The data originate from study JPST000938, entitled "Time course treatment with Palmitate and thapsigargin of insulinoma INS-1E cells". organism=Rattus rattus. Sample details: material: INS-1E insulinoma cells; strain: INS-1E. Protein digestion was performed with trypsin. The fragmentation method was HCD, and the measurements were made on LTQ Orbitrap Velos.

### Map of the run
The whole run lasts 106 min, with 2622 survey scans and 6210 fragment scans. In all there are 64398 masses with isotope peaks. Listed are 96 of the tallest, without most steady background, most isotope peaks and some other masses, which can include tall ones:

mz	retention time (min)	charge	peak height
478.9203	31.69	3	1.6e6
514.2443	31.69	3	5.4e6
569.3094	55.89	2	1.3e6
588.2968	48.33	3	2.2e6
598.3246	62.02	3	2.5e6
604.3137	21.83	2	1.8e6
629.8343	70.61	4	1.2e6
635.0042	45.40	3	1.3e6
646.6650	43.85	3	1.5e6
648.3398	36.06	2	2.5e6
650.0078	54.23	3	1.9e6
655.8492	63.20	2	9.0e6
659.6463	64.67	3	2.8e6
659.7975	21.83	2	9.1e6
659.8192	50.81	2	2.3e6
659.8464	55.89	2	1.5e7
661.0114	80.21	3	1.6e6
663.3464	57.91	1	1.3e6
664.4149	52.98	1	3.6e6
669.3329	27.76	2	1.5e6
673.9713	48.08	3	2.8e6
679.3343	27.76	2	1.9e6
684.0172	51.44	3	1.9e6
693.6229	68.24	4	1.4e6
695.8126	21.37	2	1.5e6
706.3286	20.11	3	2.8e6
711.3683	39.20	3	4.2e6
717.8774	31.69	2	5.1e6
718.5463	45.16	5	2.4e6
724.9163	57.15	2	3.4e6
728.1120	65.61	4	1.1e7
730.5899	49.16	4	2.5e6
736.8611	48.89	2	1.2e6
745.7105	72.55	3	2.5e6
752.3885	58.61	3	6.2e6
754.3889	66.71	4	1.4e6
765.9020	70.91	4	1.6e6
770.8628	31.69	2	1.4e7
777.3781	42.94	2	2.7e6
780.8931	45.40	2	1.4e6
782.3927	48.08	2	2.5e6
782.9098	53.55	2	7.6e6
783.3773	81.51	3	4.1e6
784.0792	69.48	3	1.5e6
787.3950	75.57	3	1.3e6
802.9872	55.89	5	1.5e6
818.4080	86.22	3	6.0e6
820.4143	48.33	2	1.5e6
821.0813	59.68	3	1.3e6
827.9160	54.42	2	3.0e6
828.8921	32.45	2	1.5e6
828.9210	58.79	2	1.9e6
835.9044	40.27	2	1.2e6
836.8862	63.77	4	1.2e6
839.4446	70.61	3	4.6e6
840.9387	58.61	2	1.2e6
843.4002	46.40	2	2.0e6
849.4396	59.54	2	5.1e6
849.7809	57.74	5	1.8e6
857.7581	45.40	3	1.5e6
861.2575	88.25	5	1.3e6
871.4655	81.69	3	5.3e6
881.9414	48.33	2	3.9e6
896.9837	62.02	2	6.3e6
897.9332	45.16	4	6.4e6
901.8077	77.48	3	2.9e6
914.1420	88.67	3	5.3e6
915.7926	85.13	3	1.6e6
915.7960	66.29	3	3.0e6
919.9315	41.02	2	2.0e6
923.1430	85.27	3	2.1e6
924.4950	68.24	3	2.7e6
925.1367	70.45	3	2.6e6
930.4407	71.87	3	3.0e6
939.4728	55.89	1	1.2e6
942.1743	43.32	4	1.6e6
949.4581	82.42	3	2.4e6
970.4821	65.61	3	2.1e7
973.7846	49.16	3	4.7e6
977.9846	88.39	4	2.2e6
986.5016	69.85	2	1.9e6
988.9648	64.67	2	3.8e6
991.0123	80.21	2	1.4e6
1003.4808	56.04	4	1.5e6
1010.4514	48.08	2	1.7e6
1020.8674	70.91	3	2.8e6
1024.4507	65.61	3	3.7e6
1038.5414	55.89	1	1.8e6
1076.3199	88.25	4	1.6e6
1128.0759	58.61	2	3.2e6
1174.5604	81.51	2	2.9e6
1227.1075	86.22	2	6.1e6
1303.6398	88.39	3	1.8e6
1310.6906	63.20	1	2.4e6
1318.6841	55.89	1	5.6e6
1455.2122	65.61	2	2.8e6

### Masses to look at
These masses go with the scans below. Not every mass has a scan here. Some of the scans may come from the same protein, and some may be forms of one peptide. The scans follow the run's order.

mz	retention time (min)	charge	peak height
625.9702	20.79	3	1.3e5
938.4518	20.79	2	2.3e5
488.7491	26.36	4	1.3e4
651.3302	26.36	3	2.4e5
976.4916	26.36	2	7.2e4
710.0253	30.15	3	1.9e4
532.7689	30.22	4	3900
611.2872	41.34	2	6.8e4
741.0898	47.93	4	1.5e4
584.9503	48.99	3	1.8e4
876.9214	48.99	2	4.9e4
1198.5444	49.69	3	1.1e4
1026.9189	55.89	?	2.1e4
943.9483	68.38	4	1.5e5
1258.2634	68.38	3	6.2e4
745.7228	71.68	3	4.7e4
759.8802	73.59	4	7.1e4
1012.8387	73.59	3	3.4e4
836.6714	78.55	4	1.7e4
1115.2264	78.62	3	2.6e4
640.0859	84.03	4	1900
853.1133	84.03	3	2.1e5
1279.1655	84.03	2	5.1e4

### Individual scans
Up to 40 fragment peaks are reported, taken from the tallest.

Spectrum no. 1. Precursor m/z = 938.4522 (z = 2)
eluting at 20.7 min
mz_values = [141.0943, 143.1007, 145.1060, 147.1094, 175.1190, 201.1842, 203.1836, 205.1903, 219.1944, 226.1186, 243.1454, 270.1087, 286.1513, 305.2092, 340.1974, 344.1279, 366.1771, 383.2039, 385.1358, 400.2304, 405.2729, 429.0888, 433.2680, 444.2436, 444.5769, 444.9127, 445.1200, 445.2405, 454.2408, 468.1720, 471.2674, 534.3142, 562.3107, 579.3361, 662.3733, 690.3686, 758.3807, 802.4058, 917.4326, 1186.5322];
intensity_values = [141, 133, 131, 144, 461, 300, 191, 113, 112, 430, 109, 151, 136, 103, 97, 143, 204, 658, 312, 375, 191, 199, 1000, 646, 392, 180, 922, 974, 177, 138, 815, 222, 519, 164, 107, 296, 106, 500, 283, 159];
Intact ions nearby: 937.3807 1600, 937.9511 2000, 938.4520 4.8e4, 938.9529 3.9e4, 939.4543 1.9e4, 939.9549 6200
Peptide call: [iTRAQ8plex]-QEQPGDDTTEAPQR
How sure: confident, 99%
Source protein: Protein OS-9 (Os9, Q5RKH6, Rattus norvegicus)
Peak identities: 175.1190 (y1) | 226.1186 (int QP) | 270.1087 (int PGD) | 286.1513 (y2-NH3) | 305.2092 (whole tag) | 383.2039 (y3-NH3) | 385.1358 (int PGDD) | 400.2304 (y3) | 405.2729 (a1) | 433.2680 (b1) | 454.2408 (y4-NH3) | 471.2674 (y4) | 534.3142 (a2) | 562.3107 (b2) | 662.3733 (a3) | 690.3686 (b3) | 802.4058 (y7) | 917.4326 (y8) | 1186.5322 (y11)

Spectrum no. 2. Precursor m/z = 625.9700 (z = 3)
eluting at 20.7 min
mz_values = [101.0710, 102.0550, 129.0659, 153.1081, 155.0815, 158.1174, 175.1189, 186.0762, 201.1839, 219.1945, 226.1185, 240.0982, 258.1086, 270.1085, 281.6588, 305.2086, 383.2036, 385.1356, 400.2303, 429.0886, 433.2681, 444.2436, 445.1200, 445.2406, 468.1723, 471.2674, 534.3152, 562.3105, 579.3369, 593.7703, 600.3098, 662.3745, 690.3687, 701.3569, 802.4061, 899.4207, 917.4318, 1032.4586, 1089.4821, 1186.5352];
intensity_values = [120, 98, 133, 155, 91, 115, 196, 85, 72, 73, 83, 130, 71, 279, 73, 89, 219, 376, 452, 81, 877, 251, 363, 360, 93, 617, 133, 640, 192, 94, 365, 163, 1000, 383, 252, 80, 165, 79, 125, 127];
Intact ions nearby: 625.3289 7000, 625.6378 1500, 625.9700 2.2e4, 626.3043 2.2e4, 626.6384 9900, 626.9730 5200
The same neutral mass as scan 1, at another charge and at about the same time. Recurring here: that scan's b2, b3, y1, y3, y4, y7, y8 and y11.
Peptide call: [iTRAQ8plex]-QEQPGDDTTEAPQR
How sure: confident, 99%
Source protein: Protein OS-9 (Os9, Q5RKH6, Rattus norvegicus)
Peak identities: 101.0710 (imm Q) | 102.0550 (imm E) | 155.0815 (int PG) | 175.1189 (y1) | 226.1185 (int QP) | 240.0982 (int EQ-H2O) | 258.1086 (int EQ) | 270.1085 (int PGD) | 305.2086 (whole tag) | 383.2036 (y3-NH3) | 385.1356 (int PGDD) | 400.2303 (y3) | 433.2681 (b1) | 471.2674 (y4) | 534.3152 (a2) | 562.3105 (b2) | 593.7703 (y11++) | 600.3098 (y5) | 662.3745 (a3) | 690.3687 (b3) | 701.3569 (y6) | 802.4061 (y7) | 899.4207 (y8-H2O) | 917.4318 (y8) | 1032.4586 (y9) | 1089.4821 (y10) | 1186.5352 (y11)

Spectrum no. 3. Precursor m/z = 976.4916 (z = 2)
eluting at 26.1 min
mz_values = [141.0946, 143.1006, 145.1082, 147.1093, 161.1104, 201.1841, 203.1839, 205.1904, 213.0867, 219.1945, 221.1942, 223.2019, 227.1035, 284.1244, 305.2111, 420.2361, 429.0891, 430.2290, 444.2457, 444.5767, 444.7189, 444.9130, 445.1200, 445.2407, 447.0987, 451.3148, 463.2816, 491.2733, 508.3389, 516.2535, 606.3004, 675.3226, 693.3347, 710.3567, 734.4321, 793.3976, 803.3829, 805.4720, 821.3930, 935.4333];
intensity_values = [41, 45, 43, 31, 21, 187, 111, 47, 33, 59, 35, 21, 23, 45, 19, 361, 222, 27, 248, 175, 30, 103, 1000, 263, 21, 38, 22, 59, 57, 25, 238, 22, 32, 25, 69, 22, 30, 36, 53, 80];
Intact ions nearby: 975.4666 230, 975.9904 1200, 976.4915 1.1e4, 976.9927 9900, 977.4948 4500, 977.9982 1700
Peptide call: [iTRAQ8plex]-DADSQNPDAPEGK[iTRAQ8plex]
How sure: confident, 99%
Source protein: Coatomer subunit alpha (Copa, G3V6T1, Rattus norvegicus)
Peak identities: 284.1244 (int PDA) | 305.2111 (whole tag) | 420.2361 (b1) | 451.3148 (y1) | 463.2816 (a2) | 491.2733 (b2) | 508.3389 (y2) | 606.3004 (b3) | 675.3226 (b4-H2O) | 693.3347 (b4) | 734.4321 (y4) | 793.3976 (a5) | 803.3829 (b5-H2O) | 805.4720 (y5) | 821.3930 (b5) | 935.4333 (b6)

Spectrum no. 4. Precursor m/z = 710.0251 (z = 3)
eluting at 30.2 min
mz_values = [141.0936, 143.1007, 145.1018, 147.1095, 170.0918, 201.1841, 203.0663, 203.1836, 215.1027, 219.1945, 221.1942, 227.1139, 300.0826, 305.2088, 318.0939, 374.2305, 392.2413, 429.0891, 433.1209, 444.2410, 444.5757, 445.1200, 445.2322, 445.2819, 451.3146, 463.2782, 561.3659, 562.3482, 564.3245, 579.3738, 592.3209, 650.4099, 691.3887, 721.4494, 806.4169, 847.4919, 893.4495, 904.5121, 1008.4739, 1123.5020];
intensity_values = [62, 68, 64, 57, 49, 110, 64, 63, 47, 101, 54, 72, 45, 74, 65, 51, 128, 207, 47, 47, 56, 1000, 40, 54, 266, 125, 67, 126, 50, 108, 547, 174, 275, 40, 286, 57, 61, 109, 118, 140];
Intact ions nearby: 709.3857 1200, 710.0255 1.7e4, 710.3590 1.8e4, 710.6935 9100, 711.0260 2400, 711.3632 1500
Peptide call: [iTRAQ8plex]-SAEVDSDDTGGS[Dehydrated]AAQK[iTRAQ8plex]
How sure: fairly confident, 85%
Source protein: Kinesin-1 heavy chain (Kif5b, Q2PQA9, Rattus norvegicus)
Peak identities: 203.0663 (int DS) | 215.1027 (int VD) | 300.0826 (int DSD-H2O) | 305.2088 (whole tag) | 318.0939 (int DSD) | 392.2413 (b1) | 433.1209 (int DSDD) | 444.2410 (y7-NH3++) | 451.3146 (y1) | 463.2782 (b2) | 561.3659 (y2-H2O) | 562.3482 (y2-NH3) | 564.3245 (a3) | 579.3738 (y2) | 592.3209 (b3) | 650.4099 (y3) | 691.3887 (b4) | 721.4494 (y4) | 806.4169 (b5) | 847.4919 (y6) | 893.4495 (b6) | 904.5121 (y7) | 1008.4739 (b7) | 1123.5020 (b8)

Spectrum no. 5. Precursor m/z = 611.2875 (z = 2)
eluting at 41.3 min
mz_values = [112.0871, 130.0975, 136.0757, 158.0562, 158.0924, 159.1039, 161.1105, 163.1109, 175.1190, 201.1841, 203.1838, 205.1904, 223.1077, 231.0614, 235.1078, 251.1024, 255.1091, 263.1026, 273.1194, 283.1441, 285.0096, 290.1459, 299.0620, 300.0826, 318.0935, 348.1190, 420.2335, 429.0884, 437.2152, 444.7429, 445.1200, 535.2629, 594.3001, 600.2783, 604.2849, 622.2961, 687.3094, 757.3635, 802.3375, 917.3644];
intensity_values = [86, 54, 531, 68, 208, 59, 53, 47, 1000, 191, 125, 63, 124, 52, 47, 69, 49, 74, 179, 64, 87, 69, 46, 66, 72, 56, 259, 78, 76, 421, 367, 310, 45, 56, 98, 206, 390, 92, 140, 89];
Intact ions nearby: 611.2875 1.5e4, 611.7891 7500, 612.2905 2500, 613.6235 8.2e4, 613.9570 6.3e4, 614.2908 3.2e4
Peptide call: [iTRAQ8plex]-DDSYFDR
How sure: confident, 99%
Source protein: Nuclear receptor coactivator 5 (Ncoa5, A0A8I6AHM9, Rattus norvegicus)
Peak identities: 112.0871 (imm R-NH3) | 136.0757 (imm Y) | 158.0924 (y1-NH3) | 175.1190 (y1) | 223.1077 (int SY-CO) | 235.1078 (int FD-CO) | 251.1024 (int SY) | 263.1026 (int FD) | 273.1194 (y2-NH3) | 290.1459 (y2) | 437.2152 (y3) | 535.2629 (b2) | 594.3001 (a3) | 600.2783 (y4) | 604.2849 (b3-H2O) | 622.2961 (b3) | 687.3094 (y5) | 802.3375 (y6)

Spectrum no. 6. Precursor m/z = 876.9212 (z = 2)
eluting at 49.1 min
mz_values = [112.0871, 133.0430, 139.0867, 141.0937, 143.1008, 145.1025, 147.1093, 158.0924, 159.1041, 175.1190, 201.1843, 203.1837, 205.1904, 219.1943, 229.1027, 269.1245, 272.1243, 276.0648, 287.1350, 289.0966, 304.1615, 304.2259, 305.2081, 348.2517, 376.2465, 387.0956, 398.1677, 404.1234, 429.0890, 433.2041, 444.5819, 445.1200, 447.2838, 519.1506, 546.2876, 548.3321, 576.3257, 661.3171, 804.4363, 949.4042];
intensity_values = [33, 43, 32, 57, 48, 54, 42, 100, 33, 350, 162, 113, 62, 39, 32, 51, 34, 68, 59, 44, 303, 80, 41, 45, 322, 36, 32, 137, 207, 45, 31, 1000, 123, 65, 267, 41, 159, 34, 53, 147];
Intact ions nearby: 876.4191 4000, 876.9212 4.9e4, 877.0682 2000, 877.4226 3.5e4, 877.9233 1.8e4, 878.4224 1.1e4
Peptide call: [iTRAQ8plex]-AAEIDC[Carbamidomethyl]QDIEER
How sure: confident, 99%
Source protein: Spectrin beta chain (LOC314251, A6HCB4, Rattus norvegicus)
Peak identities: 112.0871 (imm R-NH3) | 133.0430 (imm C(cam)) | 158.0924 (y1-NH3) | 175.1190 (y1) | 276.0648 (int DC[Carbamidomethyl]) | 287.1350 (y2-NH3) | 289.0966 (int C[Carbamidomethyl]Q) | 304.1615 (y2) | 305.2081 (whole tag) | 348.2517 (a1) | 376.2465 (b1) | 404.1234 (int DC[Carbamidomethyl]Q) | 433.2041 (y3) | 447.2838 (b2) | 519.1506 (int DC[Carbamidomethyl]QD) | 546.2876 (y4) | 548.3321 (a3) | 576.3257 (b3) | 661.3171 (y5) | 804.4363 (b5) | 949.4042 (y7)

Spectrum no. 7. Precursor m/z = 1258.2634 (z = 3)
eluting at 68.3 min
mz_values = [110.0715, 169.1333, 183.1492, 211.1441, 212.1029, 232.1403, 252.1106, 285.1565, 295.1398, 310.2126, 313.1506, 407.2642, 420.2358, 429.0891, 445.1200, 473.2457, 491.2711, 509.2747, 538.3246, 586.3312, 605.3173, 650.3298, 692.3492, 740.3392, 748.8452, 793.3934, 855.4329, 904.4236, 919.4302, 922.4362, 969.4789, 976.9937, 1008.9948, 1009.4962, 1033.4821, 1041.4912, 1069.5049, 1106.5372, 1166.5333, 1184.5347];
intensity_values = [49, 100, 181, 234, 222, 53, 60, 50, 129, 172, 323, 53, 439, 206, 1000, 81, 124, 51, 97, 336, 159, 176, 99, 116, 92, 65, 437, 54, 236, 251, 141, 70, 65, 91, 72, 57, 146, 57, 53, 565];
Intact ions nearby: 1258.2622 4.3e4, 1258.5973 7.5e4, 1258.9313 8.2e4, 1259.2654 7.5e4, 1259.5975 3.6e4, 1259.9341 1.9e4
Peptide call: [iTRAQ8plex]-DANSTEFDPNTPVPLVIDM[Oxidation]PEHNPGDLGGTM[Oxidation]R
How sure: fairly confident, 90%
Source protein: CTP synthase 2 (Ctps2, Q5U2N0, Rattus norvegicus)
Peak identities: 110.0715 (imm H) | 212.1029 (y3++) | 295.1398 (int PNT-H2O) | 310.2126 (int VPL) | 313.1506 (int PNT) | 407.2642 (int PVPL) | 420.2358 (b1) | 473.2457 (y5-CH4SO) | 491.2711 (b2) | 509.2747 (int PNTPV) | 538.3246 (int PLVID) | 586.3312 (y6-CH4SO) | 605.3173 (b3) | 650.3298 (y6) | 692.3492 (b4) | 793.3934 (b5) | 855.4329 (y9-CH4SO) | 904.4236 (b6-H2O) | 919.4302 (y9) | 922.4362 (b6) | 969.4789 (y10-CH4SO) | 1033.4821 (y10) | 1069.5049 (b7) | 1106.5372 (y11-CH4SO) | 1166.5333 (b8-H2O) | 1184.5347 (b8)

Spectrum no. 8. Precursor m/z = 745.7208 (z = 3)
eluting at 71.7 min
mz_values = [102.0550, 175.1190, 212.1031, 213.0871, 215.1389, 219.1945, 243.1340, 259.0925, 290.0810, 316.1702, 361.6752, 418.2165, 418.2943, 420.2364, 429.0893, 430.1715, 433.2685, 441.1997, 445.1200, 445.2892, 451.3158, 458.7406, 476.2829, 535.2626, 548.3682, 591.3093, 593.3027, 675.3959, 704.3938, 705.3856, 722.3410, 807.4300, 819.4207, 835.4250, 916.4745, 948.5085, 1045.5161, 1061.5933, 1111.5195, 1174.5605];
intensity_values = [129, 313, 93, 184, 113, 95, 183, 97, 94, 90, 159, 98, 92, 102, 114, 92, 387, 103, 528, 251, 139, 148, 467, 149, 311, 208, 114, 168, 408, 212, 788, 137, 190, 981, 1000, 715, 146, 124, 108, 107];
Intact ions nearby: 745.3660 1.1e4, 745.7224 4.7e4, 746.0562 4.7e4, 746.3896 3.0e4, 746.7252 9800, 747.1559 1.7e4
Peptide call: [iTRAQ8plex]-QC[Carbamidomethyl]ELLLEEPDLDSTIR
How sure: confident, 99%
Source protein: Intraflagellar transport protein 140 homolog (Ift140, F1LY69, Rattus norvegicus)
Peak identities: 102.0550 (imm E) | 175.1190 (y1) | 213.0871 (int PD) | 215.1389 (int TI) | 243.1340 (int EL) | 259.0925 (int EE) | 290.0810 (int C[Carbamidomethyl]E) | 433.2685 (b1) | 441.1997 (int PDLD) | 458.7406 (y8++) | 476.2829 (y4) | 591.3093 (y5) | 593.3027 (b2) | 704.3938 (y6) | 705.3856 (y6 M+1) | 722.3410 (b3) | 807.4300 (a4) | 819.4207 (y7) | 835.4250 (b4) | 916.4745 (y8) | 948.5085 (b5) | 1045.5161 (y9) | 1061.5933 (b6) | 1174.5605 (y10)

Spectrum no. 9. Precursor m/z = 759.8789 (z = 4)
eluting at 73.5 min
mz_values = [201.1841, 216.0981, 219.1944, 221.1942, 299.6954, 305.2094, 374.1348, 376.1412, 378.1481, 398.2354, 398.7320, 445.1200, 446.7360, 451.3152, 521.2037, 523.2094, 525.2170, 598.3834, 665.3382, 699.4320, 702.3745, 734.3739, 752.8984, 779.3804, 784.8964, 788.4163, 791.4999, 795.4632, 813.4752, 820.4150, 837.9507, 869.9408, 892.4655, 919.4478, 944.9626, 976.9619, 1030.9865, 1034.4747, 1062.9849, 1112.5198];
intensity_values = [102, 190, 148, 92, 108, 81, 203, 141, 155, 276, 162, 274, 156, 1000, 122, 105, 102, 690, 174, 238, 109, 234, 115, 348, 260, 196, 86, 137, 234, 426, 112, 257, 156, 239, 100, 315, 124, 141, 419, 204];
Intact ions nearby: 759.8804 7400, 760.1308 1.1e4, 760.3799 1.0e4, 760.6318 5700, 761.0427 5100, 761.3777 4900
Peptide call: [iTRAQ8plex]-GSTDNLM[Oxidation]DDIERAVDDGVNTFK[iTRAQ8plex]
How sure: confident, 99%
Source protein: T-complex protein 1 subunit theta (Cct8, D4ACB8, Rattus norvegicus)
Peak identities: 216.0981 (int NT) | 299.6954 (y2++) | 305.2094 (whole tag) | 398.2354 (y4-H2O++) | 398.7320 (y4-NH3++) | 451.3152 (y1) | 598.3834 (y2) | 665.3382 (b4) | 699.4320 (y3) | 779.3804 (b5) | 795.4632 (y4-H2O) | 813.4752 (y4) | 892.4655 (b6) | 919.4478 (b14++) | 976.9619 (b15++) | 1034.4747 (b16++) | 1062.9849 (b17++) | 1112.5198 (b18++)

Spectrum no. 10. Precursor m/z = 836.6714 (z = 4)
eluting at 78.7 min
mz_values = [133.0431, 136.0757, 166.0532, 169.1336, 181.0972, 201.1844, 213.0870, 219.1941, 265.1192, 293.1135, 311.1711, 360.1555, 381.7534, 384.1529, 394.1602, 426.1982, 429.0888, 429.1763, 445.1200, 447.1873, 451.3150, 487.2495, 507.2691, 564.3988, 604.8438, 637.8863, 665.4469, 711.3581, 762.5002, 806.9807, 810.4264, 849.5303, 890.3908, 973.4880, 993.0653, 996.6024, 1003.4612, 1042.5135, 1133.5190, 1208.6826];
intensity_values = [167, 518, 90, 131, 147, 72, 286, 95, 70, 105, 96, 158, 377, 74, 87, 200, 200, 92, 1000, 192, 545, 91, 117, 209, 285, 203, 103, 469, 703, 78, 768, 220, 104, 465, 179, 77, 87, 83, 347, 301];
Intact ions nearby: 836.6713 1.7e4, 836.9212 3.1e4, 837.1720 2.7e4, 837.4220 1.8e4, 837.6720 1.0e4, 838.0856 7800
Peptide call: [iTRAQ8plex]-SDGFVYC[Carbamidomethyl]PVNDATYEIPDFSPTIK[iTRAQ8plex]
How sure: confident, 99%
Source protein: WD repeat-containing protein 19 (Wdr19, F1LV01, Rattus norvegicus)
Peak identities: 133.0431 (imm C(cam)) | 136.0757 (imm Y) | 213.0870 (int PD) | 265.1192 (int TY) | 293.1135 (int YE) | 311.1711 (int PVN) | 360.1555 (int PDF) | 381.7534 (y4++) | 394.1602 (int TYE) | 426.1982 (int PVND) | 447.1873 (int PDFS) | 451.3150 (y1) | 507.2691 (b2) | 564.3988 (y2) | 604.8438 (y8++) | 665.4469 (y3) | 711.3581 (b4) | 762.5002 (y4) | 810.4264 (b5) | 849.5303 (y5) | 973.4880 (b6) | 996.6024 (y6) | 1133.5190 (b7) | 1208.6826 (y8)

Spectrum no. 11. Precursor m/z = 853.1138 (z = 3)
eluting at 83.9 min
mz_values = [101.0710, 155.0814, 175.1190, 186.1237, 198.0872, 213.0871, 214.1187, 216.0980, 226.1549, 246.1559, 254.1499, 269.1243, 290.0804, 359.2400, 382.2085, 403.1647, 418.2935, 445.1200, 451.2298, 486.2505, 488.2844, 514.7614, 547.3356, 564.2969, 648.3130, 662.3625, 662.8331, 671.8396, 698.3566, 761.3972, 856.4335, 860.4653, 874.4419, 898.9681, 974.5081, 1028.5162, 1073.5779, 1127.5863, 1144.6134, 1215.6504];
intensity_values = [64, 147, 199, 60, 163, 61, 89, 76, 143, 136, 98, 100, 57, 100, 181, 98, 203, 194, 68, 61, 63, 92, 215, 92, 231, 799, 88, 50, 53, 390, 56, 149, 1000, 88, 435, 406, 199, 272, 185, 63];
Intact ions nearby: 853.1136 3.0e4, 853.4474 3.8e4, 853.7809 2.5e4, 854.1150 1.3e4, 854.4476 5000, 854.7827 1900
Peptide call: [iTRAQ8plex]-LEDPDPGVQSAAVNVIC[Carbamidomethyl]ELAR
How sure: confident, 99%
Source protein: AP-3 complex subunit delta-1 (Ap3d1, F7F0K5, Rattus norvegicus)
Peak identities: 101.0710 (imm Q) | 155.0814 (int PG) | 175.1190 (y1) | 186.1237 (int VN-CO) | 198.0872 (int QS-H2O) | 213.0871 (int DP) | 214.1187 (int VN) | 216.0980 (int QS) | 246.1559 (y2) | 254.1499 (int PGV) | 290.0804 (int C[Carbamidomethyl]E) | 359.2400 (y3) | 382.2085 (int PGVQ) | 403.1647 (int IC[Carbamidomethyl]E) | 418.2935 (b1) | 488.2844 (y4) | 547.3356 (b2) | 564.2969 (y10-NH3++) | 648.3130 (y5) | 662.3625 (b3) | 761.3972 (y6) | 856.4335 (b5-H2O) | 860.4653 (y7) | 874.4419 (b5) | 974.5081 (y8) | 1028.5162 (b7) | 1073.5779 (y9) | 1127.5863 (b8) | 1144.6134 (y10) | 1215.6504 (y11)

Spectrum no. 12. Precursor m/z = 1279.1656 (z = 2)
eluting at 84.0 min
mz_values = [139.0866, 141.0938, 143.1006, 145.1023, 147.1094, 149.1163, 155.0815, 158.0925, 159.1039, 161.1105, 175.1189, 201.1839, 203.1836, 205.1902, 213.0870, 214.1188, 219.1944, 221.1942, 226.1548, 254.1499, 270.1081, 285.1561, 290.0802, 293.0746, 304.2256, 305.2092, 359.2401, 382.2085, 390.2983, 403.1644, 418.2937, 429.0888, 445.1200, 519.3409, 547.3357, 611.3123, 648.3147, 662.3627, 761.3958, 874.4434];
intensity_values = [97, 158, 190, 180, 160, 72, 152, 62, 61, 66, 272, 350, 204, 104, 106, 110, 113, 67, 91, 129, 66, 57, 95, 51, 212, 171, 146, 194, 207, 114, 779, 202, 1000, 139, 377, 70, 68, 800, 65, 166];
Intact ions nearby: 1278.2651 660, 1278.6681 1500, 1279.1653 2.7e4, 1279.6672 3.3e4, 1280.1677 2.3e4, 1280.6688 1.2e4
The same neutral mass as scan 11, at another charge and at about the same time. Shared peaks include scan 11's b1, b2, b3, b5, y1, y3, y5 and y6.
Peptide call: [iTRAQ8plex]-LEDPDPGVQSAAVNVIC[Carbamidomethyl]ELAR
How sure: fairly confident, 90%
Source protein: AP-3 complex subunit delta-1 (Ap3d1, F7F0K5, Rattus norvegicus)
Peak identities: 158.0925 (y1-NH3) | 175.1189 (y1) | 254.1499 (int PGV) | 270.1081 (int DPG) | 285.1561 (int GVQ) | 305.2092 (whole tag) | 359.2401 (y3) | 382.2085 (int PGVQ) | 390.2983 (a1) | 403.1644 (int IC[Carbamidomethyl]E) | 418.2937 (b1) | 519.3409 (a2) | 547.3357 (b2) | 648.3147 (y5) | 662.3627 (b3) | 761.3958 (y6) | 874.4434 (b5)

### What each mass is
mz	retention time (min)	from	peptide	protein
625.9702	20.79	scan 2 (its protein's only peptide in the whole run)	[iTRAQ8plex]-QEQPGDDTTEAPQR	Os9 (rests on one peptide)
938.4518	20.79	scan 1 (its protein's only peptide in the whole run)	[iTRAQ8plex]-QEQPGDDTTEAPQR	Os9 (rests on one peptide)
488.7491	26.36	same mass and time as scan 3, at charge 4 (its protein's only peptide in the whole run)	[iTRAQ8plex]-DADSQNPDAPEGK[iTRAQ8plex]	Copa (rests on one peptide)
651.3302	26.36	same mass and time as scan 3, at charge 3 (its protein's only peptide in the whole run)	[iTRAQ8plex]-DADSQNPDAPEGK[iTRAQ8plex]	Copa (rests on one peptide)
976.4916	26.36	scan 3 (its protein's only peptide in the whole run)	[iTRAQ8plex]-DADSQNPDAPEGK[iTRAQ8plex]	Copa (rests on one peptide)
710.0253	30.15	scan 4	[iTRAQ8plex]-SAEVDSDDTGGS[Dehydrated]AAQK[iTRAQ8plex]	Kif5b
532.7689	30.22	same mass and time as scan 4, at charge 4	[iTRAQ8plex]-SAEVDSDDTGGS[Dehydrated]AAQK[iTRAQ8plex]	Kif5b
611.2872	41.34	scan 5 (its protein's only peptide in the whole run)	[iTRAQ8plex]-DDSYFDR	Ncoa5 (rests on one peptide)
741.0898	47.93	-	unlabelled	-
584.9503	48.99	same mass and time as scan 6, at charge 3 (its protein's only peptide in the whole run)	[iTRAQ8plex]-AAEIDC[Carbamidomethyl]QDIEER	Spectrin beta chain (A6HCB4) (rests on one peptide)
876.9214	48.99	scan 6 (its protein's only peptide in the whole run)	[iTRAQ8plex]-AAEIDC[Carbamidomethyl]QDIEER	Spectrin beta chain (A6HCB4) (rests on one peptide)
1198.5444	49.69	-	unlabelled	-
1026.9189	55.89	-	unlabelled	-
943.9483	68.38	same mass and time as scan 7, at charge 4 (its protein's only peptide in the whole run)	[iTRAQ8plex]-DANSTEFDPNTPVPLVIDM[Oxidation]PEHNPGDLGGTM[Oxidation]R	Ctps2 (rests on one peptide)
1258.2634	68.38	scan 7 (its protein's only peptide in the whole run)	[iTRAQ8plex]-DANSTEFDPNTPVPLVIDM[Oxidation]PEHNPGDLGGTM[Oxidation]R	Ctps2 (rests on one peptide)
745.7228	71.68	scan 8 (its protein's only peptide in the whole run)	[iTRAQ8plex]-QC[Carbamidomethyl]ELLLEEPDLDSTIR	Ift140 (rests on one peptide)
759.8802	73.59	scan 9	[iTRAQ8plex]-GSTDNLM[Oxidation]DDIERAVDDGVNTFK[iTRAQ8plex]	Cct8
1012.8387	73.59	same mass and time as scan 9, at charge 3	[iTRAQ8plex]-GSTDNLM[Oxidation]DDIERAVDDGVNTFK[iTRAQ8plex]	Cct8
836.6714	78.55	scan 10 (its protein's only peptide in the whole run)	[iTRAQ8plex]-SDGFVYC[Carbamidomethyl]PVNDATYEIPDFSPTIK[iTRAQ8plex]	Wdr19 (rests on one peptide)
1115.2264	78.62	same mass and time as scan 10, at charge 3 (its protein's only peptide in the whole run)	[iTRAQ8plex]-SDGFVYC[Carbamidomethyl]PVNDATYEIPDFSPTIK[iTRAQ8plex]	Wdr19 (rests on one peptide)
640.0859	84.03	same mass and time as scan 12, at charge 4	[iTRAQ8plex]-LEDPDPGVQSAAVNVIC[Carbamidomethyl]ELAR	Ap3d1
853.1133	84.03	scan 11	[iTRAQ8plex]-LEDPDPGVQSAAVNVIC[Carbamidomethyl]ELAR	Ap3d1
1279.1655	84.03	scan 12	[iTRAQ8plex]-LEDPDPGVQSAAVNVIC[Carbamidomethyl]ELAR	Ap3d1